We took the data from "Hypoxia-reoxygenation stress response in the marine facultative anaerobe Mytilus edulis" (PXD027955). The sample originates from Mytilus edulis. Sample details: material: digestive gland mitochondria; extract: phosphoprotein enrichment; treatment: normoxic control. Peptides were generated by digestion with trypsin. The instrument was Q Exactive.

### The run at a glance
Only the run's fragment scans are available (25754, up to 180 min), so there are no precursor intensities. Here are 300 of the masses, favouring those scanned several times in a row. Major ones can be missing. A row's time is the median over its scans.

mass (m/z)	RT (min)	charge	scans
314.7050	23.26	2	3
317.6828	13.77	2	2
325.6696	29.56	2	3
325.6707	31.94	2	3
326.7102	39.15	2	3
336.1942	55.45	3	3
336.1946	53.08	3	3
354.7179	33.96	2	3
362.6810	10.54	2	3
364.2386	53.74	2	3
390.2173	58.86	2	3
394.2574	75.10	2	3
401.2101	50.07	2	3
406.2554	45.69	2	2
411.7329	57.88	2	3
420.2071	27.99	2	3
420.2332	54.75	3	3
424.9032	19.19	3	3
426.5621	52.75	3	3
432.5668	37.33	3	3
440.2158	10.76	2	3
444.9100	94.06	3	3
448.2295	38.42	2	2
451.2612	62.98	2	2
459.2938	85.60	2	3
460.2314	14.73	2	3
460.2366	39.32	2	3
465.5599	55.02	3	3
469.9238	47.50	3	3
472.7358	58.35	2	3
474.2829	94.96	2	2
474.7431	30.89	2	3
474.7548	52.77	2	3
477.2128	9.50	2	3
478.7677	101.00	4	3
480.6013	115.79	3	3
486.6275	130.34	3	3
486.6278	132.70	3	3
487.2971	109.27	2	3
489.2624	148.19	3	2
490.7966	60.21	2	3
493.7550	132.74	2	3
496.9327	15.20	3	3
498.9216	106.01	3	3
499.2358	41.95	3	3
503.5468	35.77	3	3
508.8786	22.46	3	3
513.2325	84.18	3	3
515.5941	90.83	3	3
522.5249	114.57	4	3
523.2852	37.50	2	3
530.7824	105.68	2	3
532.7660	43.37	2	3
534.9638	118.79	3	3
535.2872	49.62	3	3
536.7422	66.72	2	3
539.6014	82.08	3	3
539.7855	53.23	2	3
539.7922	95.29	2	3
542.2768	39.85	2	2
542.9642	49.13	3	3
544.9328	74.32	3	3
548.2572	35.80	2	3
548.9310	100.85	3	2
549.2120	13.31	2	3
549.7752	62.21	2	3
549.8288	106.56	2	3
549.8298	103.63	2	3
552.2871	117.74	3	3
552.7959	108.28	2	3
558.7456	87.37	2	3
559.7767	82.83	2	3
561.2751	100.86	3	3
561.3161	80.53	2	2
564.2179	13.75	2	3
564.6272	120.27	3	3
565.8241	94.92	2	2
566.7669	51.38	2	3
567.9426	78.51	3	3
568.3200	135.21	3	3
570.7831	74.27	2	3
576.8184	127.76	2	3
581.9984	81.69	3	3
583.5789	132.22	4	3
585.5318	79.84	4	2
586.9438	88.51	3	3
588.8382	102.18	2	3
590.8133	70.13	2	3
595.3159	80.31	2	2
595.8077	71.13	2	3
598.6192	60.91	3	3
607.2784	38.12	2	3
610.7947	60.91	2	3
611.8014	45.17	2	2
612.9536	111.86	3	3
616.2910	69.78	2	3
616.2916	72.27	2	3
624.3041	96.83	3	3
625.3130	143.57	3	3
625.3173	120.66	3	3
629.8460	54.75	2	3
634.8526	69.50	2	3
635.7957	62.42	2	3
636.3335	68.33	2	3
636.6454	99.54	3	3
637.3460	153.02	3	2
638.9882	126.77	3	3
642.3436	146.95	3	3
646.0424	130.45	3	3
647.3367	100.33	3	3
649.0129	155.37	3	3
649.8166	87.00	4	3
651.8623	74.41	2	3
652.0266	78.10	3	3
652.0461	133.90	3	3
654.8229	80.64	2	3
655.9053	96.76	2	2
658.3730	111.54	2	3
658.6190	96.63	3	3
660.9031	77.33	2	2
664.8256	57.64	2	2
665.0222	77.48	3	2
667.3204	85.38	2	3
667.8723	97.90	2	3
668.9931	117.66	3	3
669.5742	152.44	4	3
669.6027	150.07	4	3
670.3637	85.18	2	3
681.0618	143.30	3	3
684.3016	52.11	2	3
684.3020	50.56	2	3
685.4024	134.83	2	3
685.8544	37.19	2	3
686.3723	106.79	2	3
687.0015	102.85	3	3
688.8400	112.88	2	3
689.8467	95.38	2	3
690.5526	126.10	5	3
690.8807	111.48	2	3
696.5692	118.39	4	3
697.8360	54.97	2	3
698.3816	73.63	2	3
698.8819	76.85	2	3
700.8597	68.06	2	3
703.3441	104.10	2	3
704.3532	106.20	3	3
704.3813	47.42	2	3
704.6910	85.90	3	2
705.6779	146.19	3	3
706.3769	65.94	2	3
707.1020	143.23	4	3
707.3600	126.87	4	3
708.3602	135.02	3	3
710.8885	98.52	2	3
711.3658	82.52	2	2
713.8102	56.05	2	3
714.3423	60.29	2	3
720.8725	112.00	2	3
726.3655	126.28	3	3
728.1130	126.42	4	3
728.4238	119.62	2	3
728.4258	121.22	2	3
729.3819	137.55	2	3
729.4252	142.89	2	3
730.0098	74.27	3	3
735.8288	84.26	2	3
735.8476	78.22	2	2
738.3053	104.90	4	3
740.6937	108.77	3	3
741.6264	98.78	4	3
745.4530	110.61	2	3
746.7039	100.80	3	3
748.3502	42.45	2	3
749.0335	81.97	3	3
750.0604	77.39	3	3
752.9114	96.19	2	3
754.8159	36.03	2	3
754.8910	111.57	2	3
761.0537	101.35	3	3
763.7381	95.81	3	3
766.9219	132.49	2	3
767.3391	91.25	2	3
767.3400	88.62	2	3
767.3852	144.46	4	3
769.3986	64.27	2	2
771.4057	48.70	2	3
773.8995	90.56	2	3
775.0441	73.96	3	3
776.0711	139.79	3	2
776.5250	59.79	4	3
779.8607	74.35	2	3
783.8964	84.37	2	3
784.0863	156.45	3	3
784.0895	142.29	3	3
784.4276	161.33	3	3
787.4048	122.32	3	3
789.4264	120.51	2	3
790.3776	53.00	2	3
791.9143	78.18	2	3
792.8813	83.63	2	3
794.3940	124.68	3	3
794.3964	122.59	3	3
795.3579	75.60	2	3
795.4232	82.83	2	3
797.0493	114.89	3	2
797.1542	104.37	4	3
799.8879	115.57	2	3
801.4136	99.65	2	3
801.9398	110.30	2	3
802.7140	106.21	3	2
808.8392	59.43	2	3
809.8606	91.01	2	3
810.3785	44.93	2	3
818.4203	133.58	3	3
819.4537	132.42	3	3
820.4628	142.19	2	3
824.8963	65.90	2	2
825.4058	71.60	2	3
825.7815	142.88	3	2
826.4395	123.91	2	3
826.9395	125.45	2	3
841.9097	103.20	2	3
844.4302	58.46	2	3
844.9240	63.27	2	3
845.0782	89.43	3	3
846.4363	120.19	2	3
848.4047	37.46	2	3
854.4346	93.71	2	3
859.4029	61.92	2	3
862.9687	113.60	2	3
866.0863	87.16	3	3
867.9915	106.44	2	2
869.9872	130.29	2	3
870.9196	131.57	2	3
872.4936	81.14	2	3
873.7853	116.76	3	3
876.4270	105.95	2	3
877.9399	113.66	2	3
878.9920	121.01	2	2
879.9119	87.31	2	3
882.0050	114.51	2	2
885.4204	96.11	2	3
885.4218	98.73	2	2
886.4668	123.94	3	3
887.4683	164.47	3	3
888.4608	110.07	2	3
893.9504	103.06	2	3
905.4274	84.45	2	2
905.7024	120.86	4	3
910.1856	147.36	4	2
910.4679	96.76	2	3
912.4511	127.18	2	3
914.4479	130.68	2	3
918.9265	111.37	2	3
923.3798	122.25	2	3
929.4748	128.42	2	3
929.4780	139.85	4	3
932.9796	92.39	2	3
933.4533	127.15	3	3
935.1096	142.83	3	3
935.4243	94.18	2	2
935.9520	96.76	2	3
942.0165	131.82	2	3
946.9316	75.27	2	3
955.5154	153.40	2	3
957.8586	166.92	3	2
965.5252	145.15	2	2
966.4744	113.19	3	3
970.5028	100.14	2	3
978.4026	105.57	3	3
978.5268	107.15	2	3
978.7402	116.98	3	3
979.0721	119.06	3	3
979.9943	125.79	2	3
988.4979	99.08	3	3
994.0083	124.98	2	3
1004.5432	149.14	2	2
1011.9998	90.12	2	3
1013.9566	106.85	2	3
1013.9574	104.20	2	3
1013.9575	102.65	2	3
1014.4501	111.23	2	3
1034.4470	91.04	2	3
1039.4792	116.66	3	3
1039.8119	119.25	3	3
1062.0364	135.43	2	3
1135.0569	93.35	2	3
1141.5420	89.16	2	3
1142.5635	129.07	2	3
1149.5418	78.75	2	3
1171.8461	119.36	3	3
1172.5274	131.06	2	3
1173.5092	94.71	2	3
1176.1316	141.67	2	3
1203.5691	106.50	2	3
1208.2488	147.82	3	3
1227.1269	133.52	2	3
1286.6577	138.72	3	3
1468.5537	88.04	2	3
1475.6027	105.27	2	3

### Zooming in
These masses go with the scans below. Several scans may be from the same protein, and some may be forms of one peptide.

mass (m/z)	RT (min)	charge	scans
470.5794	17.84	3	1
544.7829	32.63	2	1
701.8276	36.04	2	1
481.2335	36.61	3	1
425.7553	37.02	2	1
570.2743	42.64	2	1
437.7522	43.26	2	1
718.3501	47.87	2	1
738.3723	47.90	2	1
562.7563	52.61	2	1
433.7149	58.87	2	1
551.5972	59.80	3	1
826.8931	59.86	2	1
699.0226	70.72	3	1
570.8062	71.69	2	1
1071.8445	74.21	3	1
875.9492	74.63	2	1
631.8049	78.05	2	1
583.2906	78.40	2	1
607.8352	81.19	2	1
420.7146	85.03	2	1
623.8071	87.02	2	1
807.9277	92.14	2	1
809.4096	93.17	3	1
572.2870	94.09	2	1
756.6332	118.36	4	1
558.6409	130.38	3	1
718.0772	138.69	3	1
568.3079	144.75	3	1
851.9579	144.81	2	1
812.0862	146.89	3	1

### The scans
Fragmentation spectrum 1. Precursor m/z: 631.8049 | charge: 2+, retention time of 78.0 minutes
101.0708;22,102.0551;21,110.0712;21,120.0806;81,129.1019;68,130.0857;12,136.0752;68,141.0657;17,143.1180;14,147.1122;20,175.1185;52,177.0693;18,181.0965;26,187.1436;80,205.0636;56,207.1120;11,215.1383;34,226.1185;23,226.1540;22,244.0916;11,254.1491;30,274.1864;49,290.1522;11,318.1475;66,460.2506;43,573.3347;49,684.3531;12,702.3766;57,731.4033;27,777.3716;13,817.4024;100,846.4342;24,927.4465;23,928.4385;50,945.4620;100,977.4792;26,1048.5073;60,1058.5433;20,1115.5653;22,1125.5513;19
Candidate peptides:
  M[Oxidation]GLQDELGEVR	secure
Source protein: Protein 4.1 homolog,Cytoskeletal protein 4.1,Band 4.1-like protein 1,Band 4.1-like protein 2,Protein 4.1,Band 4.1-like protein 3 (MEDL_32026, A0A8S3SC82)
Explained peaks: 175.1185: y1; 274.1864: y2; 460.2506: y4; 573.3347: y5; 702.3766: y6; 817.4024: y7; 945.4620: y8; 1058.5433: y9; 1115.5653: y10; 205.0636: b2; 318.1475: b3; 927.4465: y8-18; 928.4385: y8-17; 141.0657: b2-64; 254.1491: b3-64; 177.0693: a2; 290.1522: a3; 244.0916: internal-QD; 101.0708: Q immonium; 102.0551: E immonium

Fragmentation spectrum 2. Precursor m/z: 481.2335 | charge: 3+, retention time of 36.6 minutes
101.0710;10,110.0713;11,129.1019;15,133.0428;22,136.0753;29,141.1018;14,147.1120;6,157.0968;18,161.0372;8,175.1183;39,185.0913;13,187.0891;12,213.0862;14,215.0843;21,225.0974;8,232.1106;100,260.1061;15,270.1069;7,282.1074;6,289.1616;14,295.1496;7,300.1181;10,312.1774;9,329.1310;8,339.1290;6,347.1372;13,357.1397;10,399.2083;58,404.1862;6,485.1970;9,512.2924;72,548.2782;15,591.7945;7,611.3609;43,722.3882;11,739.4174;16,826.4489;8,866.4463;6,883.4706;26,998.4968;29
Candidate peptides:
  C[Carbamidomethyl]VSPDGSQVISHR	secure
Source protein: Protein 4.1 homolog,Cytoskeletal protein 4.1,Band 4.1-like protein 1,Band 4.1-like protein 2,Protein 4.1,Band 4.1-like protein 3 (MEDL_32026, A0A8S3SC82)
Explained peaks: 175.1183: y1; 312.1774: y2; 399.2083: y3; 512.2924: y4; 611.3609: y5; 739.4174: y6; 826.4489: y7; 883.4706: y8; 998.4968: y9; 548.2782: y10^2; 591.7945: y11^2; 260.1061: b2; 347.1372: b3; 295.1496: y2-17; 722.3882: y6-17; 866.4463: y8-17; 133.0428: a1; 232.1106: a2; 157.0968: internal-SP-28; 185.0913: internal-SP; 213.0862: internal-PD; 225.0974: internal-SH; 270.1069: internal-PDG; 282.1074: internal-SPD-18; 300.1181: internal-SPD; 357.1397: internal-SPDG; 485.1970: internal-PDGSQ; 101.0710: Q immonium; 110.0713: H immonium

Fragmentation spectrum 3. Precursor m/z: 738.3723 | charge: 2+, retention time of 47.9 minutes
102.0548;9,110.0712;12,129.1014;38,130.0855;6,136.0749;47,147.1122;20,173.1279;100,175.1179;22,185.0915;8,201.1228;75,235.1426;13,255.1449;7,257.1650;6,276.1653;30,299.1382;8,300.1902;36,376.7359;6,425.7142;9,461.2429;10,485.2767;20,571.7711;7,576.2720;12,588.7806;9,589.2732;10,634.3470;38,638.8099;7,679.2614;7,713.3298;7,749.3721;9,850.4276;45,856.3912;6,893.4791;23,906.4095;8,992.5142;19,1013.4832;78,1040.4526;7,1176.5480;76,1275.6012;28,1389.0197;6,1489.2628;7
Candidate peptides:
  SLVYYTDKTETR	secure
Source protein: Pleckstrin homology-like domain family B member 1,Pleckstrin homology-like domain family B member 3,Pleckstrin homology-like domain family B member 2 (MEDL_45466, A0A8S3TMA2)
Explained peaks: 175.1179: y1; 276.1653: y2; 634.3470: y5; 749.3721: y6; 850.4276: y7; 425.7142: y7^2; 1013.4832: y8; 1176.5480: y9; 588.7806: y9^2; 1275.6012: y10; 201.1228: b2; 300.1902: b3; 173.1279: a2; 102.0548: E immonium; 136.0749: Y immonium

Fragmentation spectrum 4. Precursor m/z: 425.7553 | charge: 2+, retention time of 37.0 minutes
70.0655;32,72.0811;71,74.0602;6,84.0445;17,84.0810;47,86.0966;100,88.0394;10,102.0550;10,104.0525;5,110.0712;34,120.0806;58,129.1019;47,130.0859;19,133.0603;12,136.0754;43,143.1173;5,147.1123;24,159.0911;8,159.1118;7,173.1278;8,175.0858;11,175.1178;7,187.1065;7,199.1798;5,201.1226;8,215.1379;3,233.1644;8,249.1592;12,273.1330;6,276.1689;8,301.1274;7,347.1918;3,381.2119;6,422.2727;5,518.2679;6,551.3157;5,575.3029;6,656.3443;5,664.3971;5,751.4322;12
Candidate peptides:
  VSLEFKK	secure
Source protein: Transglutaminase-like domain-containing protein (MEDL_2369, A0A8S3PUC9)
Explained peaks: 147.1123: y1; 422.2727: y3; 551.3157: y4; 664.3971: y5; 751.4322: y6; 187.1065: b2; 129.1019: y1-18; 130.0859: y1-17; 159.1118: a2; 173.1278: internal-SL-28; 201.1226: internal-SL; 276.1689: internal-FK; 72.0811: V immonium; 84.0445: E-18 immonium; 84.0810: K-17 immonium; 86.0966: L/I immonium; 102.0550: E immonium; 120.0806: F immonium

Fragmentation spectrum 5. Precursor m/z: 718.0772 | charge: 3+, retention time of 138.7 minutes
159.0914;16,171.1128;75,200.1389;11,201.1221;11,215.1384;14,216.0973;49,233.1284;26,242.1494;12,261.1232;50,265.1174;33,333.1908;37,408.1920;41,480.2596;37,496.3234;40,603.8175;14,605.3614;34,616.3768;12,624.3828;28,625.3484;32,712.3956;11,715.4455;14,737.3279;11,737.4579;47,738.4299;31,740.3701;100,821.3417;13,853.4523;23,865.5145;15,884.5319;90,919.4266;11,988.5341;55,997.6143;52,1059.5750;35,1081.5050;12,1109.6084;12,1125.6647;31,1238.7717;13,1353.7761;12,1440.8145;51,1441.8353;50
Candidate peptides:
  VAVNTNISDLQIFLQHVIK	secure
Source protein: Coatomer subunit beta (MEDL_36362, A0A8S3SQH0)
Explained peaks: 496.3234: y4; 624.3828: y5; 737.4579: y6; 884.5319: y7; 997.6143: y8; 1125.6647: y9; 1238.7717: y10; 1353.7761: y11; 1440.8145: y12; 171.1128: b2; 712.3956: b7

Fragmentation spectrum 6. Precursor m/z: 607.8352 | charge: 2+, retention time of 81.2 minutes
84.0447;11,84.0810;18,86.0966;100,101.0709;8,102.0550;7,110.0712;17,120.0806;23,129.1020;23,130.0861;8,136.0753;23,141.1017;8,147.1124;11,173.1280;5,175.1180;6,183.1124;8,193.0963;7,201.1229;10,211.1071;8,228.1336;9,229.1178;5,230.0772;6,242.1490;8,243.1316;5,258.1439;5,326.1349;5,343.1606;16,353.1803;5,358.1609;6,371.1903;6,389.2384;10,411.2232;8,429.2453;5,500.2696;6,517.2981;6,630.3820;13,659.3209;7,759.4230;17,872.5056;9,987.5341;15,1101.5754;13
Candidate peptides:
  INDLELQLEK	secure
Source protein: Uncharacterized protein (MEDL_59639, A0A8S3V066)
Explained peaks: 147.1124: y1; 389.2384: y3; 517.2981: y4; 630.3820: y5; 759.4230: y6; 872.5056: y7; 987.5341: y8; 1101.5754: y9; 228.1336: b2; 343.1606: b3; 129.1020: y1-18; 130.0861: y1-17; 258.1439: y2-18; 500.2696: y4-17; 211.1071: b2-17; 326.1349: b3-17; 201.1229: internal-DL-28; 229.1178: internal-DL; 230.0772: internal-ND; 242.1490: internal-LQ; 243.1316: internal-LE; 353.1803: internal-ELQ-18; 358.1609: internal-DLE; 371.1903: internal-ELQ; 84.0447: E-18 immonium; 84.0810: K-17 immonium; 86.0966: L/I immonium; 101.0709: Q immonium; 102.0550: E immonium

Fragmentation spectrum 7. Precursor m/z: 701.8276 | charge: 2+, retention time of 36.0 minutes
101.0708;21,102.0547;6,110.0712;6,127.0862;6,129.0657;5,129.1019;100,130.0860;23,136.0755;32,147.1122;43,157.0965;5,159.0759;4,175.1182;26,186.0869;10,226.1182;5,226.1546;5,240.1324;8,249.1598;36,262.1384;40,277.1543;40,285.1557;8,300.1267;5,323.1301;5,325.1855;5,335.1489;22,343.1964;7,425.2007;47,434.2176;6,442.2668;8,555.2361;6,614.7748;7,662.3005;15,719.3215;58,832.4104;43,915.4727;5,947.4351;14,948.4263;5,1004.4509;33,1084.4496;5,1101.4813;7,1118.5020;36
Candidate peptides:
  VGQNGDLGNNVC[Carbamidomethyl]R	secure
Source protein: Major facilitator superfamily (MFS) profile domain-containing protein (MEDL_38776, A0A8S3SXP8)
Explained peaks: 175.1182: y1; 335.1489: y2; 434.2176: y3; 662.3005: y5; 719.3215: y6; 832.4104: y7; 947.4351: y8; 1004.4509: y9; 1118.5020: y10; 157.0965: b2; 285.1557: b3; 1101.4813: y10-17; 614.7748: y11-18^2; 129.1019: a2; 186.0869: internal-GQ; 101.0708: Q immonium

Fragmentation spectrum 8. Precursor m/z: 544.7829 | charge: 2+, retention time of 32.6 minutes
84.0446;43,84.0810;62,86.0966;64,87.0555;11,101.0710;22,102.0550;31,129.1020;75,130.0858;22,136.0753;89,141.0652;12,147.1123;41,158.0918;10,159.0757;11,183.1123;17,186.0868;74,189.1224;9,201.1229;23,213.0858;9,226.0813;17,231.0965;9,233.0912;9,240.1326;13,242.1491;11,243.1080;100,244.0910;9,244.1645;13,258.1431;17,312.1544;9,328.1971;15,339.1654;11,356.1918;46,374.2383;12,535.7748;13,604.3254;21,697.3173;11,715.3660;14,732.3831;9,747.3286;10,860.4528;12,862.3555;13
Candidate peptides:
  QDIQTEVQK	secure
Source protein: Protein 4.1 homolog,Cytoskeletal protein 4.1,Band 4.1-like protein 1,Band 4.1-like protein 2,Protein 4.1,Band 4.1-like protein 3 (MEDL_32026, A0A8S3SC82)
Explained peaks: 147.1123: y1; 374.2383: y3; 604.3254: y5; 732.3831: y6; 244.0910: b2; 129.1020: y1-18; 130.0858: y1-17; 258.1431: y2-17; 226.0813: b2-18; 339.1654: b3-18; 101.0710: a1; 535.7748: p-18^2; 84.0446: E-18 immonium; 84.0810: K-17 immonium; 86.0966: L/I immonium; 102.0550: E immonium

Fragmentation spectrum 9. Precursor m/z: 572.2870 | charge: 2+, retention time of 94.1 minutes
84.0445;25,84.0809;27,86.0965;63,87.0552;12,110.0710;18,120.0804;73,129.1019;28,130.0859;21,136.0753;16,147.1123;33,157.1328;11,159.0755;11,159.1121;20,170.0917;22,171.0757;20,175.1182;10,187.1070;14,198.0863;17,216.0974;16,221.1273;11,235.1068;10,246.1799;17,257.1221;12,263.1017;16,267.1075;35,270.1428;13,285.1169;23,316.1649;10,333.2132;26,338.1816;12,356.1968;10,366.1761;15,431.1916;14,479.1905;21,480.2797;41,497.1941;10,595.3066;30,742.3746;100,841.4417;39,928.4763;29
Candidate peptides:
  GGTSVFDFSVK	secure
Source protein: Protein 4.1 homolog,Cytoskeletal protein 4.1,Band 4.1-like protein 1,Band 4.1-like protein 2,Protein 4.1,Band 4.1-like protein 3 (MEDL_32026, A0A8S3SC82)
Explained peaks: 147.1123: y1; 246.1799: y2; 333.2132: y3; 480.2797: y4; 595.3066: y5; 742.3746: y6; 841.4417: y7; 928.4763: y8; 216.0974: b3; 129.1019: y1-18; 130.0859: y1-17; 198.0863: b3-18; 285.1169: b4-18; 87.0552: a2; 159.0755: internal-GT; 159.1121: internal-SV-28; 187.1070: internal-SV; 235.1068: internal-FS; 263.1017: internal-FD; 84.0809: K-17 immonium; 120.0804: F immonium

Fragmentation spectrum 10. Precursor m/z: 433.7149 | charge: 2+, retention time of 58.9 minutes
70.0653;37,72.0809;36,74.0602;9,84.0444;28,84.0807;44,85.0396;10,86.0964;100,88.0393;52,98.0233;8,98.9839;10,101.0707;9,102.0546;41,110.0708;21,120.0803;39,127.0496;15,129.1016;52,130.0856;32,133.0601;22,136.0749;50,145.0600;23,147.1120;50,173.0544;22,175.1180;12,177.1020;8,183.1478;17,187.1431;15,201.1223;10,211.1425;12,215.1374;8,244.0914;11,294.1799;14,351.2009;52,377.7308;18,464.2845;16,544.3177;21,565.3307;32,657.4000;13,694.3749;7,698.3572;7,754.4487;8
Candidate peptides:
  DGETIGFK	secure
Source protein: Protein 4.1 homolog,Cytoskeletal protein 4.1,Band 4.1-like protein 1,Band 4.1-like protein 2,Protein 4.1,Band 4.1-like protein 3 (MEDL_32026, A0A8S3SC82)
Explained peaks: 147.1120: y1; 294.1799: y2; 351.2009: y3; 464.2845: y4; 565.3307: y5; 694.3749: y6; 173.0544: b2; 129.1016: y1-18; 130.0856: y1-17; 88.0393: a1; 145.0600: a2; 187.1431: internal-TI-28; 215.1374: internal-TI; 74.0602: T immonium; 84.0444: E-18 immonium; 84.0807: K-17 immonium; 86.0964: L/I immonium; 102.0546: E immonium; 120.0803: F immonium

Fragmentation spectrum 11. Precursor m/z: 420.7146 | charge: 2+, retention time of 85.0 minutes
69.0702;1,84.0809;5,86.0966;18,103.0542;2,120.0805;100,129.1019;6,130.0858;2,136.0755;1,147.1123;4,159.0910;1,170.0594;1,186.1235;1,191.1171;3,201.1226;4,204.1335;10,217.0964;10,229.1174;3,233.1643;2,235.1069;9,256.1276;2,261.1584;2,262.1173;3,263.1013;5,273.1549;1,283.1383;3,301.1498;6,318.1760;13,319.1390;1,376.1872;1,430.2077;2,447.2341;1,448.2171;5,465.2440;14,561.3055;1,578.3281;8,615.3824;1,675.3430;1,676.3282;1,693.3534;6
Candidate peptides:
  FDIFNGK	secure
Source protein: Protein 4.1 homolog,Cytoskeletal protein 4.1,Band 4.1-like protein 1,Band 4.1-like protein 2,Protein 4.1,Band 4.1-like protein 3 (MEDL_32026, A0A8S3SC82)
Explained peaks: 147.1123: y1; 204.1335: y2; 318.1760: y3; 465.2440: y4; 578.3281: y5; 693.3534: y6; 263.1013: b2; 376.1872: b3; 129.1019: y1-18; 130.0858: y1-17; 186.1235: y2-18; 301.1498: y3-17; 447.2341: y4-18; 448.2171: y4-17; 561.3055: y5-17; 675.3430: y6-18; 676.3282: y6-17; 235.1069: a2; 201.1226: internal-DI-28; 229.1174: internal-DI; 233.1643: internal-IF-28; 261.1584: internal-IF; 262.1173: internal-FN; 319.1390: internal-FNG; 84.0809: K-17 immonium; 86.0966: L/I immonium; 120.0805: F immonium

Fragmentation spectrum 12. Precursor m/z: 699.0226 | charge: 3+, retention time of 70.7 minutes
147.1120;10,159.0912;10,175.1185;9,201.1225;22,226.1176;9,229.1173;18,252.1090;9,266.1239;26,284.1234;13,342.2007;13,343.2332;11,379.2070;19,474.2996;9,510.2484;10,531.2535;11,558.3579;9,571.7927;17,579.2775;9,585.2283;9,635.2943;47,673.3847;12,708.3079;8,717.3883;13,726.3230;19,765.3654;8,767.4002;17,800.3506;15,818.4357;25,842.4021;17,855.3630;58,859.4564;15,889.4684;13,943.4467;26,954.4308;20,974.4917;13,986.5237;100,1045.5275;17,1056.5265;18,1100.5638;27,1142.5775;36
Candidate peptides:
  TDKWIDVHNPATNEVVTR	probable
Source protein: a variant or close relative of methylmalonate-semialdehyde dehydrogenase (CoA acylating) (MEDL_13616, A0A8S3QX71)
Explained peaks: 175.1185: y1; 474.2996: y4; 717.3883: y6; 818.4357: y7; 889.4684: y8; 986.5237: y9; 1100.5638: y10; 531.2535: b4; 159.0912: W immonium

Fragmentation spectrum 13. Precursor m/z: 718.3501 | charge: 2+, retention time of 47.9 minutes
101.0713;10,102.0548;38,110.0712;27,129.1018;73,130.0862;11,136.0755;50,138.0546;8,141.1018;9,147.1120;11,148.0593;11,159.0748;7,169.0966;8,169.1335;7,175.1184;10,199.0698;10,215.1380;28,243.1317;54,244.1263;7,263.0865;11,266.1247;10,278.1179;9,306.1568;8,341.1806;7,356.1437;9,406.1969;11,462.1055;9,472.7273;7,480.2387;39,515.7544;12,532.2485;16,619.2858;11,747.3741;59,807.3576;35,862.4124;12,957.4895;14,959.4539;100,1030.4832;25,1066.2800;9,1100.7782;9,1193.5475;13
Candidate peptides:
  IEYAPN[Deamidated]KSPEMR	secure
Source protein: Protein 4.1 homolog,Cytoskeletal protein 4.1,Band 4.1-like protein 1,Band 4.1-like protein 2,Protein 4.1,Band 4.1-like protein 3 (MEDL_32026, A0A8S3SC82)
Explained peaks: 175.1184: y1; 306.1568: y2; 532.2485: y4; 619.2858: y5; 747.3741: y6; 862.4124: y7; 959.4539: y8; 480.2387: y8^2; 1030.4832: y9; 515.7544: y9^2; 1193.5475: y10; 243.1317: b2; 406.1969: b3; 215.1380: a2; 141.1018: internal-AP-28; 169.0966: internal-AP; 244.1263: internal-N[Deamidated]K; 341.1806: internal-PN[Deamidated]K; 102.0548: E immonium; 136.0755: Y immonium

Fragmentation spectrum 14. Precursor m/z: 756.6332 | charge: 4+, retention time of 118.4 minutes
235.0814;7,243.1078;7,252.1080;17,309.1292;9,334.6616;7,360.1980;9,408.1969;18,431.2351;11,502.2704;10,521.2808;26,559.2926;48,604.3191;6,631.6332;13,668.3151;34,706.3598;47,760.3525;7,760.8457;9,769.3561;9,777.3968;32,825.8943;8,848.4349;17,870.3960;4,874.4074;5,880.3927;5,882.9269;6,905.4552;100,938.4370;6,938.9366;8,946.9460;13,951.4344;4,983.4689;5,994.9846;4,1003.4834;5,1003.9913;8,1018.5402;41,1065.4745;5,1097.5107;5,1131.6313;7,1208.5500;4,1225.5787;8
Candidate peptides:
  NHGVIM[Oxidation]PDANKENTLNQLIGAAFGAAGQR	secure
Source protein: methylmalonate-semialdehyde dehydrogenase (CoA acylating) (MEDL_13616, A0A8S3QX71)
Explained peaks: 360.1980: y3; 431.2351: y4; 502.2704: y5; 559.2926: y6; 706.3598: y7; 777.3968: y8; 848.4349: y9; 905.4552: y10; 1018.5402: y11; 1131.6313: y12; 252.1080: b2; 309.1292: b3; 408.1969: b4; 521.2808: b5; 668.3151: b6; 334.6616: b6^2; 880.3927: b8; 951.4344: b9; 1065.4745: b10; 769.3561: b14^2; 825.8943: b15^2; 946.9460: b17^2; 631.6332: b17^3; 1003.4834: b18^2; 235.0814: b2-17; 604.3191: b6-64; 760.3525: b14-18^2; 760.8457: b14-17^2; 874.4074: b16-17^2; 938.4370: b17-17^2; 243.1078: internal-NQ; 938.9366: b17-17^2 13C; 1003.9913: b18^2 13C

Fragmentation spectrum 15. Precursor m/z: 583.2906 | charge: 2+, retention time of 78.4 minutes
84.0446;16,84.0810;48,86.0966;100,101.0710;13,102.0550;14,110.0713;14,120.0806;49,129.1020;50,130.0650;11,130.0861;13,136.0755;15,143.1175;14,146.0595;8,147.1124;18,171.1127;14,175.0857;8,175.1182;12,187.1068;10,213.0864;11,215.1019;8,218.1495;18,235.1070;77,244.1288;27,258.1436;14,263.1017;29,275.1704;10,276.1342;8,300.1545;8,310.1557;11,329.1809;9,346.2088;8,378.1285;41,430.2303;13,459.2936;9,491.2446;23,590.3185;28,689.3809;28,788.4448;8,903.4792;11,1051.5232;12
Candidate peptides:
  DFDVVVSEQK	secure
Source protein: Protein 4.1 homolog,Cytoskeletal protein 4.1,Band 4.1-like protein 1,Band 4.1-like protein 2,Protein 4.1,Band 4.1-like protein 3 (MEDL_32026, A0A8S3SC82)
Explained peaks: 147.1124: y1; 275.1704: y2; 491.2446: y4; 590.3185: y5; 689.3809: y6; 788.4448: y7; 903.4792: y8; 263.1017: b2; 378.1285: b3; 129.1020: y1-18; 130.0861: y1-17; 258.1436: y2-17; 235.1070: a2; 187.1068: internal-VS; 215.1019: internal-DV; 84.0446: E-18 immonium; 84.0810: K-17 immonium; 101.0710: Q immonium; 102.0550: E immonium; 120.0806: F immonium
Further peaks fit a co-eluting peptide: IGEFQMIQAK [z=2] - 171.1127: b2; 218.1495: y2; 300.1545: b3; 346.2088: y3; 459.2936: y4; 1051.5232: y9

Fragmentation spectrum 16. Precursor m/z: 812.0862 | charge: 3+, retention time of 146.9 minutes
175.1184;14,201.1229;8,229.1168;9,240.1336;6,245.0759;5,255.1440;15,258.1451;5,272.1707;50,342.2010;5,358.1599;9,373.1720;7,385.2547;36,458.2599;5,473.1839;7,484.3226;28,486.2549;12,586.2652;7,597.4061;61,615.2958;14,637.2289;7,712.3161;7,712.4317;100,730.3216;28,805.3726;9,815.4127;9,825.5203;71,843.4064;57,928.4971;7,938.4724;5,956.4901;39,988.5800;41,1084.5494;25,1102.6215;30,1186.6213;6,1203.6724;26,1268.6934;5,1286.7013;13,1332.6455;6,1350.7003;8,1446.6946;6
Candidate peptides:
  KEDIEDLLQM[Oxidation]TNYIDLVIPR	secure
Source protein: glutamate-5-semialdehyde dehydrogenase (MEDL_37735, A0A8S3SSL5)
Explained peaks: 175.1184: y1; 272.1707: y2; 385.2547: y3; 484.3226: y4; 597.4061: y5; 712.4317: y6; 825.5203: y7; 988.5800: y8; 1102.6215: y9; 1203.6724: y10; 1350.7003: y11; 258.1451: b2; 373.1720: b3; 486.2549: b4; 615.2958: b5; 730.3216: b6; 843.4064: b7; 956.4901: b8; 1084.5494: b9; 805.3726: b13^2; 255.1440: y2-17; 1286.7013: y11-64; 240.1336: b2-18; 712.3161: b6-18; 938.4724: b8-18; 458.2599: a4; 815.4127: a7; 928.4971: a8; 201.1229: internal-DI-28; 229.1168: internal-DI; 245.0759: internal-ED; 342.2010: internal-DLL; 358.1599: internal-EDI; 473.1839: internal-DIED

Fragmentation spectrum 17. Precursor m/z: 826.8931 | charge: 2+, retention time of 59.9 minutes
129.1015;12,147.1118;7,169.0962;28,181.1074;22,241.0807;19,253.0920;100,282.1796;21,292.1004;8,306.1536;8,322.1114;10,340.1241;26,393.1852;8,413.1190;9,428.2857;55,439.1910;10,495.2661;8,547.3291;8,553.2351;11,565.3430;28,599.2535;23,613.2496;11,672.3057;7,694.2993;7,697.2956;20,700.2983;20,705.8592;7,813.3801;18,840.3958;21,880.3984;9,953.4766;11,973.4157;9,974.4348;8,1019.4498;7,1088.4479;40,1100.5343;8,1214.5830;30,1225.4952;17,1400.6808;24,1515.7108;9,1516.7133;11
Candidate peptides:
  HDSVNFIC[Carbamidomethyl]DHPAIK	secure
Source protein: methylmalonate-semialdehyde dehydrogenase (CoA acylating) (MEDL_13616, A0A8S3QX71)
Explained peaks: 147.1118: y1; 428.2857: y4; 565.3430: y5; 840.3958: y7; 953.4766: y8; 1100.5343: y9; 1214.5830: y10; 1400.6808: y12; 1515.7108: y13; 253.0920: b2; 340.1241: b3; 439.1910: b4; 553.2351: b5; 700.2983: b6; 813.3801: b7; 973.4157: b8; 1088.4479: b9; 1225.4952: b10; 613.2496: b10^2; 697.2956: b12^2; 129.1015: y1-18; 322.1114: b3-18; 672.3057: a6; 169.0962: internal-PA; 282.1796: internal-PAI; 306.1536: internal-HPA; 413.1190: internal-C[Carbamidomethyl]DH; 1516.7133: y13 13C

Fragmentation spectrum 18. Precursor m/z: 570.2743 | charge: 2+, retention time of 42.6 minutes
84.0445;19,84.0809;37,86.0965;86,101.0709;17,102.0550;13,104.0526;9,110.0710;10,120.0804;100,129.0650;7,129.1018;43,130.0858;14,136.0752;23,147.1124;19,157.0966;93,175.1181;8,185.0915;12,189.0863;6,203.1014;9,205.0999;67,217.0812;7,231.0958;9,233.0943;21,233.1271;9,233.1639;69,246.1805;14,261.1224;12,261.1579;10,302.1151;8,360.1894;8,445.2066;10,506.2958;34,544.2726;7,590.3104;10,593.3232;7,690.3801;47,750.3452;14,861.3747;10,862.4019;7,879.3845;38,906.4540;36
Candidate peptides:
  FIEC[Carbamidomethyl]TENVK	secure
Source protein: Coatomer subunit beta (MEDL_36362, A0A8S3SQH0)
Explained peaks: 147.1124: y1; 246.1805: y2; 590.3104: y5; 750.3452: y6; 879.3845: y7; 261.1579: b2; 129.1018: y1-18; 130.0858: y1-17; 861.3747: y7-18; 233.1639: a2; 84.0445: E-18 immonium; 84.0809: K-17 immonium; 86.0965: L/I immonium; 102.0550: E immonium; 120.0804: F immonium

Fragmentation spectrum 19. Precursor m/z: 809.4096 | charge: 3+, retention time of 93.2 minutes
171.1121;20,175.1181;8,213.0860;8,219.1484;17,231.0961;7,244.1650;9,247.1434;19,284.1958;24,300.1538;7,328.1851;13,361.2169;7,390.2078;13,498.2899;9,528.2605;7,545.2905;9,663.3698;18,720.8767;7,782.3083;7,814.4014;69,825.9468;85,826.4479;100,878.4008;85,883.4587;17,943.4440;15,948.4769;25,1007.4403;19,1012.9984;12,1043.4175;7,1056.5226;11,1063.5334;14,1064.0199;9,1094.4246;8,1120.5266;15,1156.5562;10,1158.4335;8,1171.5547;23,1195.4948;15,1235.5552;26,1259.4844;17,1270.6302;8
Candidate peptides:
  LGETEEDPIDVVQGAPIRDQSR selected as M+2	probable
Source protein: SHP1 (MEDL_49319, A0A8S3TZW6)
Explained peaks: 175.1181: y1; 390.2078: y3; 663.3698: y12^2; 720.8767: y13^2; 825.9468: y15^2; 883.4587: y16^2; 171.1121: b2; 300.1538: b3; 328.1851: internal-IDV; 826.4479: y15^2 13C

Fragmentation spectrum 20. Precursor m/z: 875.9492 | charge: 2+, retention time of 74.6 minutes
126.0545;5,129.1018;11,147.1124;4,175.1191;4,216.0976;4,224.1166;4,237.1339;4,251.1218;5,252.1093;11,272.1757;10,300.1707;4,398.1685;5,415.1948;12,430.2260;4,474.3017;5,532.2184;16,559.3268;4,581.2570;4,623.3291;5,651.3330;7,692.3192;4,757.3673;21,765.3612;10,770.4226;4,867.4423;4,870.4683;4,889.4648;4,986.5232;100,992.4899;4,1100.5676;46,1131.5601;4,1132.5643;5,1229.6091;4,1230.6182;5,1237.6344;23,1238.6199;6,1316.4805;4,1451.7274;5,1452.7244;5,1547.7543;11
Relative to scan 12, the neutral mass is about 344.16 Da lighter. Recurring here: scan 12's y1, y4, y8, y9 and y10.
Candidate peptides:
  WIDVHNPATNEVVTR	secure
Source protein: a variant or close relative of methylmalonate-semialdehyde dehydrogenase (CoA acylating) (MEDL_13616, A0A8S3QX71)
Explained peaks: 175.1191: y1; 474.3017: y4; 889.4648: y8; 986.5232: y9; 1100.5676: y10; 1237.6344: y11; 1451.7274: y13; 300.1707: b2; 415.1948: b3; 651.3330: b5; 765.3612: b6; 1547.7543: y14-17; 272.1757: a2; 623.3291: a5; 867.4423: p-17^2; 216.0976: internal-TN; 237.1339: internal-VH; 252.1093: internal-HN; 1452.7244: y13 13C

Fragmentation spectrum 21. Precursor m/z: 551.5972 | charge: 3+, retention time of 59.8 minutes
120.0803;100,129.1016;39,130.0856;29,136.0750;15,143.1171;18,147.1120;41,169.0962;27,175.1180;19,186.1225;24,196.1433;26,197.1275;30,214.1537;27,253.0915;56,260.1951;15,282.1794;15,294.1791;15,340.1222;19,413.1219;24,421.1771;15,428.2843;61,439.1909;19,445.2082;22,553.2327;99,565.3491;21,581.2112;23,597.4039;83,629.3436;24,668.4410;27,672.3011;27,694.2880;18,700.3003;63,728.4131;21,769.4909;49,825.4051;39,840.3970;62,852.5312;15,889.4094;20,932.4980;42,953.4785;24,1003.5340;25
The same neutral mass as scan 17, in a different charge state and at about the same time. Recurring here: scan 17's b3, b4, b5, b6, y1, y4, y7 and y8.
Candidate peptides:
  HDSVNFIC[Carbamidomethyl]DHPAIK	secure
Source protein: methylmalonate-semialdehyde dehydrogenase (CoA acylating) (MEDL_13616, A0A8S3QX71)
Explained peaks: 147.1120: y1; 260.1951: y2; 428.2843: y4; 840.3970: y7; 953.4785: y8; 253.0915: b2; 340.1222: b3; 439.1909: b4; 553.2327: b5; 700.3003: b6; 129.1016: y1-18; 130.0856: y1-17; 421.1771: b4-18; 672.3011: a6; 169.0962: internal-PA; 282.1794: internal-PAI; 413.1219: internal-C[Carbamidomethyl]DH; 120.0803: F immonium

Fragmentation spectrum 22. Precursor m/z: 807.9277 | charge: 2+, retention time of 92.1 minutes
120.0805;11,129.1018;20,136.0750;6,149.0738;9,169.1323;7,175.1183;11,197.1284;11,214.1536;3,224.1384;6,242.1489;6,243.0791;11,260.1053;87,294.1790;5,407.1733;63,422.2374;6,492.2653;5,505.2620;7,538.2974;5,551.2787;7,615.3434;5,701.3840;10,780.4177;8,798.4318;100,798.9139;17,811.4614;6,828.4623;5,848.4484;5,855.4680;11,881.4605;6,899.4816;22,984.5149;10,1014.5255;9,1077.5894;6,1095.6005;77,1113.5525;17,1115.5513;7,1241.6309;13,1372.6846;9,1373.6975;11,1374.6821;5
Candidate peptides:
  MQFIPVTPPVQETK	secure
Source protein: Protein 4.1 homolog,Cytoskeletal protein 4.1,Band 4.1-like protein 1,Band 4.1-like protein 2,Protein 4.1,Band 4.1-like protein 3 (MEDL_32026, A0A8S3SC82)
Explained peaks: 505.2620: y4; 701.3840: y6; 798.4318: y7; 899.4816: y8; 1095.6005: y10; 260.1053: b2; 407.1733: b3; 129.1018: y1-18; 780.4177: y7-18; 1077.5894: y10-18; 243.0791: b2-17; 169.1323: internal-PV-28; 197.1284: internal-PV; 294.1790: internal-PPV; 422.2374: internal-PPVQ; 551.2787: internal-PPVQE; 120.0805: F immonium

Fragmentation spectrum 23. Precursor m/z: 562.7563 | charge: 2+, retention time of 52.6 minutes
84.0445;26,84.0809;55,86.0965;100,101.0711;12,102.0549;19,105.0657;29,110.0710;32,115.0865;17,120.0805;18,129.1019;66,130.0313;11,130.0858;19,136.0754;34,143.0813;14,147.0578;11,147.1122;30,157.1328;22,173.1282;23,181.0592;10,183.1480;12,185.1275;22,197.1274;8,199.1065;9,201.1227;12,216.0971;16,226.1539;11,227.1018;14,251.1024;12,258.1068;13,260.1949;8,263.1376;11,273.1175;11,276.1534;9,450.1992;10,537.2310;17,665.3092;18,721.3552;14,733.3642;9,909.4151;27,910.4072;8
Candidate peptides:
  SQGMALSMGDK	secure
Source protein: Coatomer subunit beta (MEDL_36362, A0A8S3SQH0)
Explained peaks: 147.1122: y1; 450.1992: y4; 537.2310: y5; 721.3552: y7; 909.4151: y9; 216.0971: b2; 273.1175: b3; 129.1019: y1-18; 130.0858: y1-17; 84.0445: Q-17 immonium; 84.0809: K-17 immonium; 86.0965: L/I immonium; 101.0711: Q immonium

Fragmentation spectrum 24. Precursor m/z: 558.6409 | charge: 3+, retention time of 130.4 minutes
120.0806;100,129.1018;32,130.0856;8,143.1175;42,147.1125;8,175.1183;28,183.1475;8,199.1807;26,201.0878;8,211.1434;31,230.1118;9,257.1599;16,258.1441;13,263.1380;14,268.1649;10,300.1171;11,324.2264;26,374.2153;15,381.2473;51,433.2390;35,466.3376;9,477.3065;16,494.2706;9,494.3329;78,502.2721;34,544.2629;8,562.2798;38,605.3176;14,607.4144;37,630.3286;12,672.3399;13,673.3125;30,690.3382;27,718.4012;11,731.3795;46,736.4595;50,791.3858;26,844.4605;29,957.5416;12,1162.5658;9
Candidate peptides: unknown

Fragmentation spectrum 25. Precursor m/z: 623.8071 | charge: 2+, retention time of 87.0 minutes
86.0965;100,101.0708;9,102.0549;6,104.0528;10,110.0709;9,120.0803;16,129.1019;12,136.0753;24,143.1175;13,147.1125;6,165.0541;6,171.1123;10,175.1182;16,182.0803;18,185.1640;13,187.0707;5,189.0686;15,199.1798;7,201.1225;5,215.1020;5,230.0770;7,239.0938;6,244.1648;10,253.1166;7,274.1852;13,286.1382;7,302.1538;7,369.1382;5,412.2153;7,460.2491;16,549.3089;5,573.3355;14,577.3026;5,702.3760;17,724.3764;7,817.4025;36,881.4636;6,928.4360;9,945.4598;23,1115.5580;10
Relative to scan 1, the neutral mass is about 16.00 Da lighter. Shared peaks include scan 1's y1, y2, y4, y5, y6, y7, y8 and y10. Shifted by that mass: scan 1's b2 to 189.0686, b3 to 302.1538.
Candidate peptides:
  MGLQDELGEVR	secure
Source protein: Protein 4.1 homolog,Cytoskeletal protein 4.1,Band 4.1-like protein 1,Band 4.1-like protein 2,Protein 4.1,Band 4.1-like protein 3 (MEDL_32026, A0A8S3SC82)
Explained peaks: 175.1182: y1; 274.1852: y2; 460.2491: y4; 573.3355: y5; 702.3760: y6; 817.4025: y7; 945.4598: y8; 1115.5580: y10; 189.0686: b2; 302.1538: b3; 928.4360: y8-17; 143.1175: internal-GL-28; 171.1123: internal-GL; 187.0707: internal-GE; 286.1382: internal-GEV; 86.0965: L/I immonium; 101.0708: Q immonium; 102.0549: E immonium; 104.0528: M immonium

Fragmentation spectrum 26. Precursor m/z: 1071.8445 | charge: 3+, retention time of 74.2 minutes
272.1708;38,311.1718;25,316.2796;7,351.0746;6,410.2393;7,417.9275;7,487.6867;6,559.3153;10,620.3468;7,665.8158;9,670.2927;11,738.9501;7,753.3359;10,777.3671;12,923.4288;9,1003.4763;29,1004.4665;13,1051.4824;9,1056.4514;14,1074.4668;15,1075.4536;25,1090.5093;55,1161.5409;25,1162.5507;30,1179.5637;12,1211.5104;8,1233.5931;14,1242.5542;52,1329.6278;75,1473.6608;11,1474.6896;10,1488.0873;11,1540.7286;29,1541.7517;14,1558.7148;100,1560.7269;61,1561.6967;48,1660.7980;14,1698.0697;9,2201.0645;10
Candidate peptides:
  AFAGEGHM[Oxidation]LGSPAPNVVSGSPAASGSANDEAALR selected as M+2	probable
  AFAGEGHM[Oxidation]LGSPAPN[Deamidated]VVSGSPAASGSANDEAALR selected as M+1	outside chance
A deamidated peptide is hard to tell from a heavier isotope of the unmodified one.
Source protein: SHP1 (MEDL_49319, A0A8S3TZW6)
Explained peaks, assuming the first: 559.3153: y5; 1003.4763: y10; 1090.5093: y11; 1161.5409: y12; 1329.6278: y14; 1560.7269: y17; 670.2927: b7; 1074.4668: b11; 1242.5542: b13; 923.4288: b10-64; 1056.4514: b11-18; 311.1718: internal-PNV; 410.2393: internal-PNVV; 1162.5507: y12 13C

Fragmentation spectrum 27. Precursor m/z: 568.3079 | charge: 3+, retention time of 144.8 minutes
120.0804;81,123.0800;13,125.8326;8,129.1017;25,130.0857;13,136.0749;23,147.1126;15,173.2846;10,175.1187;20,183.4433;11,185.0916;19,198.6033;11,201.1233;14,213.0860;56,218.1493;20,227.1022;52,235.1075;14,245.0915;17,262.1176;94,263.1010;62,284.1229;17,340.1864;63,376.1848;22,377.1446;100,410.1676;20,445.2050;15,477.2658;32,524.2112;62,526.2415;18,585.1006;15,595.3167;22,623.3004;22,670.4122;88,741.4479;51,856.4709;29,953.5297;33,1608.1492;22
Candidate peptides:
  NFDFLIPDAPELIAK	secure
Source protein: Coatomer subunit beta (MEDL_36362, A0A8S3SQH0)
Explained peaks: 147.1126: y1; 218.1493: y2; 670.4122: y6; 741.4479: y7; 856.4709: y8; 953.5297: y9; 477.2658: y9^2; 262.1176: b2; 377.1446: b3; 524.2112: b4; 129.1017: y1-18; 130.0857: y1-17; 201.1233: y2-17; 245.0915: b2-17; 185.0916: internal-PD-28; 213.0860: internal-PD; 227.1022: internal-PE; 235.1075: internal-FD-28; 263.1010: internal-FD; 284.1229: internal-PDA; 340.1864: internal-PEL; 376.1848: internal-DFL; 410.1676: internal-FDF; 623.3004: internal-PDAPEL; 120.0804: F immonium

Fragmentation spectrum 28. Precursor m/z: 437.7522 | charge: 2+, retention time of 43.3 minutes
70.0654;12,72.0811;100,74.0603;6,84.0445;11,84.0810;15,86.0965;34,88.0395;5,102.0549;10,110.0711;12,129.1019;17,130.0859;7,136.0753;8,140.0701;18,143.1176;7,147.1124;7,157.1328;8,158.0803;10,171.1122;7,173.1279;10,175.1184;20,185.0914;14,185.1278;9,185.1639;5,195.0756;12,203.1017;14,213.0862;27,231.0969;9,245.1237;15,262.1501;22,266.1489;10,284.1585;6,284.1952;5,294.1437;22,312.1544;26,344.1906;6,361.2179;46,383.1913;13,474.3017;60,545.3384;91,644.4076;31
Candidate peptides:
  ETVALVSR	secure
Source protein: glutamate-5-semialdehyde dehydrogenase (MEDL_37735, A0A8S3SSL5)
Explained peaks: 175.1184: y1; 262.1501: y2; 361.2179: y3; 474.3017: y4; 545.3384: y5; 644.4076: y6; 231.0969: b2; 245.1237: y2-17; 344.1906: y3-17; 213.0862: b2-18; 312.1544: b3-18; 383.1913: b4-18; 102.0549: a1; 203.1017: a2; 143.1176: internal-VA-28; 157.1328: internal-AL-28; 171.1122: internal-VA; 185.1278: internal-AL; 284.1952: internal-VAL; 72.0811: V immonium; 74.0603: T immonium; 84.0445: E-18 immonium; 86.0965: L/I immonium

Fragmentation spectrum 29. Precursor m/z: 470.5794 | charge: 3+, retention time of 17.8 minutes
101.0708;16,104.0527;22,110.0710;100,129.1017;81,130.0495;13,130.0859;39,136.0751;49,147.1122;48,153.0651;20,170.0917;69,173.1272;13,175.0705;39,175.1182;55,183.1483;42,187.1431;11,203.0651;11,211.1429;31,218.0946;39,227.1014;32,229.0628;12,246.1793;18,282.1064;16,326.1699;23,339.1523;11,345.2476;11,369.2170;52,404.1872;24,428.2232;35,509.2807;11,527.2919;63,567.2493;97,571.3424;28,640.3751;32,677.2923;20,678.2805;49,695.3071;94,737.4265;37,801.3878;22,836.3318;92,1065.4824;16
Candidate peptides:
  VKEHDETPEVVK	probable
Source protein: Protein 4.1 homolog,Cytoskeletal protein 4.1,Band 4.1-like protein 1,Band 4.1-like protein 2,Protein 4.1,Band 4.1-like protein 3 (MEDL_32026, A0A8S3SC82)
Explained peaks: 147.1122: y1; 246.1793: y2; 345.2476: y3; 173.1272: y3^2; 571.3424: y5; 1065.4824: b9; 129.1017: y1-18; 130.0859: y1-17; 211.1429: b2-17; 326.1699: internal-PEV; 110.0710: H immonium

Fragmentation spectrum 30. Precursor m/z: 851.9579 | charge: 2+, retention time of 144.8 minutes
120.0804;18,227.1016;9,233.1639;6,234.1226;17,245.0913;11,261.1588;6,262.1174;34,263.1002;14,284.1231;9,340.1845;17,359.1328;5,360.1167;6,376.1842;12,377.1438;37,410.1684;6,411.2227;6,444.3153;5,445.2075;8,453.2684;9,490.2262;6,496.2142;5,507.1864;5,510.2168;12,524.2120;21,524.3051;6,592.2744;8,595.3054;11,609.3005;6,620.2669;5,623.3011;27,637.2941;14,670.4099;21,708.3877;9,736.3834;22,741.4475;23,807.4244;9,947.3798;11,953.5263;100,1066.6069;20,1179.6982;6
The same neutral mass as scan 27, in a different charge state and at about the same time. The peaks in common include scan 27's b2, b3, b4, y6, y7 and y9.
Candidate peptides:
  NFDFLIPDAPELIAK	secure
Source protein: Coatomer subunit beta (MEDL_36362, A0A8S3SQH0)
Explained peaks: 444.3153: y4; 670.4099: y6; 741.4475: y7; 953.5263: y9; 1066.6069: y10; 1179.6982: y11; 262.1174: b2; 377.1438: b3; 524.2120: b4; 637.2941: b5; 245.0913: b2-17; 359.1328: b3-18; 360.1167: b3-17; 507.1864: b4-17; 620.2669: b5-17; 234.1226: a2; 496.2142: a4; 609.3005: a5; 227.1016: internal-PE; 233.1639: internal-FL-28; 261.1588: internal-FL; 263.1002: internal-FD; 284.1231: internal-PDA; 340.1845: internal-PEL; 376.1842: internal-DFL; 410.1684: internal-FDF; 411.2227: internal-APEL; 453.2684: internal-PELI; 510.2168: internal-PDAPE; 524.3051: internal-PELIA; 623.3011: internal-PDAPEL; 120.0804: F immonium

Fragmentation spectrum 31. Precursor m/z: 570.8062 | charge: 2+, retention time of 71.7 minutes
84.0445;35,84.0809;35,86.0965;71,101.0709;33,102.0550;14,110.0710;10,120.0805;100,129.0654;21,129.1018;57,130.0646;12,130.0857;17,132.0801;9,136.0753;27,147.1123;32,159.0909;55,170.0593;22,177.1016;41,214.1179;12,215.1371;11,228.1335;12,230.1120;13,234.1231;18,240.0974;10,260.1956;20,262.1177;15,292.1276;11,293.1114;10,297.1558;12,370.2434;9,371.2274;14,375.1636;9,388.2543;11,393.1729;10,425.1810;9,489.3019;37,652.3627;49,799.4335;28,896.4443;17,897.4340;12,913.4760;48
Candidate peptides:
  AGVNFYTQLK	secure
Source protein: methylmalonate-semialdehyde dehydrogenase (CoA acylating) (MEDL_13616, A0A8S3QX71)
Explained peaks: 147.1123: y1; 260.1956: y2; 388.2543: y3; 489.3019: y4; 652.3627: y5; 799.4335: y6; 913.4760: y7; 129.0654: b2; 228.1335: b3; 129.1018: y1-18; 130.0857: y1-17; 370.2434: y3-18; 371.2274: y3-17; 896.4443: y7-17; 101.0709: a2; 214.1179: internal-VN; 230.1120: internal-TQ; 234.1231: internal-NF-28; 262.1177: internal-NF; 375.1636: internal-YTQ-18; 393.1729: internal-YTQ; 425.1810: internal-NFY; 84.0445: Q-17 immonium; 84.0809: K-17 immonium; 86.0965: L/I immonium; 120.0805: F immonium; 136.0753: Y immonium

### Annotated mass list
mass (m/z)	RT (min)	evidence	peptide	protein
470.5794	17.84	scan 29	VKEHDETPEVVK	Protein 4.1 homolog,Cytoskeletal protein 4.1,Band 4.1-like protein 1,Band 4.1-like protein 2,Protein 4.1,Band 4.1-like protein 3 (A0A8S3SC82)
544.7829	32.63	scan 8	QDIQTEVQK	Protein 4.1 homolog,Cytoskeletal protein 4.1,Band 4.1-like protein 1,Band 4.1-like protein 2,Protein 4.1,Band 4.1-like protein 3 (A0A8S3SC82)
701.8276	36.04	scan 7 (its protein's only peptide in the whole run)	VGQNGDLGNNVC[Carbamidomethyl]R	Major facilitator superfamily (MFS) profile domain-containing protein (A0A8S3SXP8) (rests on one peptide)
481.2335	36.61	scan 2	C[Carbamidomethyl]VSPDGSQVISHR	Protein 4.1 homolog,Cytoskeletal protein 4.1,Band 4.1-like protein 1,Band 4.1-like protein 2,Protein 4.1,Band 4.1-like protein 3 (A0A8S3SC82)
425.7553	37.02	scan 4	VSLEFKK	Transglutaminase-like domain-containing protein (A0A8S3PUC9)
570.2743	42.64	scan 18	FIEC[Carbamidomethyl]TENVK	Coatomer subunit beta (A0A8S3SQH0)
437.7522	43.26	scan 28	ETVALVSR	glutamate-5-semialdehyde dehydrogenase (A0A8S3SSL5)
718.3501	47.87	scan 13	IEYAPN[Deamidated]KSPEMR	Protein 4.1 homolog,Cytoskeletal protein 4.1,Band 4.1-like protein 1,Band 4.1-like protein 2,Protein 4.1,Band 4.1-like protein 3 (A0A8S3SC82)
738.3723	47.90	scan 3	SLVYYTDKTETR	Pleckstrin homology-like domain family B member 1,Pleckstrin homology-like domain family B member 3,Pleckstrin homology-like domain family B member 2 (A0A8S3TMA2)
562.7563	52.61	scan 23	SQGMALSMGDK	Coatomer subunit beta (A0A8S3SQH0)
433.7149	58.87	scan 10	DGETIGFK	Protein 4.1 homolog,Cytoskeletal protein 4.1,Band 4.1-like protein 1,Band 4.1-like protein 2,Protein 4.1,Band 4.1-like protein 3 (A0A8S3SC82)
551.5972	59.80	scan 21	HDSVNFIC[Carbamidomethyl]DHPAIK	methylmalonate-semialdehyde dehydrogenase (CoA acylating) (A0A8S3QX71)
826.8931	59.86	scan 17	HDSVNFIC[Carbamidomethyl]DHPAIK	methylmalonate-semialdehyde dehydrogenase (CoA acylating) (A0A8S3QX71)
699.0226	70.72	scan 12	TDKWIDVHNPATNEVVTR	a variant or close relative of methylmalonate-semialdehyde dehydrogenase (CoA acylating) (A0A8S3QX71)
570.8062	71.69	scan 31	AGVNFYTQLK	methylmalonate-semialdehyde dehydrogenase (CoA acylating) (A0A8S3QX71)
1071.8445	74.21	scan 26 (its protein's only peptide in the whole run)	AFAGEGHM[Oxidation]LGSPAPNVVSGSPAASGSANDEAALR selected as M+2	SHP1 (A0A8S3TZW6) (rests on one peptide)
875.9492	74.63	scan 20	WIDVHNPATNEVVTR	a variant or close relative of methylmalonate-semialdehyde dehydrogenase (CoA acylating) (A0A8S3QX71)
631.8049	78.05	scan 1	M[Oxidation]GLQDELGEVR	Protein 4.1 homolog,Cytoskeletal protein 4.1,Band 4.1-like protein 1,Band 4.1-like protein 2,Protein 4.1,Band 4.1-like protein 3 (A0A8S3SC82)
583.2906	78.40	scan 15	DFDVVVSEQK	Protein 4.1 homolog,Cytoskeletal protein 4.1,Band 4.1-like protein 1,Band 4.1-like protein 2,Protein 4.1,Band 4.1-like protein 3 (A0A8S3SC82)
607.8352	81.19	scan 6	INDLELQLEK	Uncharacterized protein (A0A8S3V066)
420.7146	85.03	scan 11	FDIFNGK	Protein 4.1 homolog,Cytoskeletal protein 4.1,Band 4.1-like protein 1,Band 4.1-like protein 2,Protein 4.1,Band 4.1-like protein 3 (A0A8S3SC82)
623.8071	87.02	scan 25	MGLQDELGEVR	Protein 4.1 homolog,Cytoskeletal protein 4.1,Band 4.1-like protein 1,Band 4.1-like protein 2,Protein 4.1,Band 4.1-like protein 3 (A0A8S3SC82)
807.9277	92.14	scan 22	MQFIPVTPPVQETK	Protein 4.1 homolog,Cytoskeletal protein 4.1,Band 4.1-like protein 1,Band 4.1-like protein 2,Protein 4.1,Band 4.1-like protein 3 (A0A8S3SC82)
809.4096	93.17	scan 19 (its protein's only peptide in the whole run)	LGETEEDPIDVVQGAPIRDQSR selected as M+2	SHP1 (A0A8S3TZW6) (rests on one peptide)
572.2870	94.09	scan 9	GGTSVFDFSVK	Protein 4.1 homolog,Cytoskeletal protein 4.1,Band 4.1-like protein 1,Band 4.1-like protein 2,Protein 4.1,Band 4.1-like protein 3 (A0A8S3SC82)
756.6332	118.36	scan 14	NHGVIM[Oxidation]PDANKENTLNQLIGAAFGAAGQR	methylmalonate-semialdehyde dehydrogenase (CoA acylating) (A0A8S3QX71)
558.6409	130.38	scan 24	unassigned	-
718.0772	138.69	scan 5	VAVNTNISDLQIFLQHVIK	Coatomer subunit beta (A0A8S3SQH0)
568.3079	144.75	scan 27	NFDFLIPDAPELIAK	Coatomer subunit beta (A0A8S3SQH0)
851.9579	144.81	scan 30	NFDFLIPDAPELIAK	Coatomer subunit beta (A0A8S3SQH0)
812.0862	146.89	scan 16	KEDIEDLLQM[Oxidation]TNYIDLVIPR	glutamate-5-semialdehyde dehydrogenase (A0A8S3SSL5)

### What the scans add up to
- Scans 1, 2, 8, 9, 10, 11, 13, 15, 22, 25 and 29: 10 peptides of Protein 4.1 homolog,Cytoskeletal protein 4.1,Band 4.1-like protein 1,Band 4.1-like protein 2,Protein 4.1,Band 4.1-like protein 3 (MEDL_32026, A0A8S3SC82). These scans cover residues 284-294, 318-324, 365-376, 467-474, 1082-1090, 1126-1148, 1189-1199, 1282-1293 and 1638-1651 of its 1837 residues.
- Scans 5, 18, 23, 27 and 30: 4 peptides of Coatomer subunit beta (MEDL_36362, A0A8S3SQH0). These scans cover residues 190-204, 591-599, 875-893 and 955-965 of its 981 residues.
- Scans 12, 14, 17, 20, 21 and 31: 5 peptides of methylmalonate-semialdehyde dehydrogenase (CoA acylating) (MEDL_13616, A0A8S3QX71) or of its close relatives.
- Scans 16 and 28: 2 peptides of glutamate-5-semialdehyde dehydrogenase (MEDL_37735, A0A8S3SSL5). These scans cover residues 268-295 of its 534 residues.
- Scans 19 and 26: 2 peptides of SHP1 (MEDL_49319, A0A8S3TZW6). These scans cover residues 163-184 and 258-291 of its 376 residues.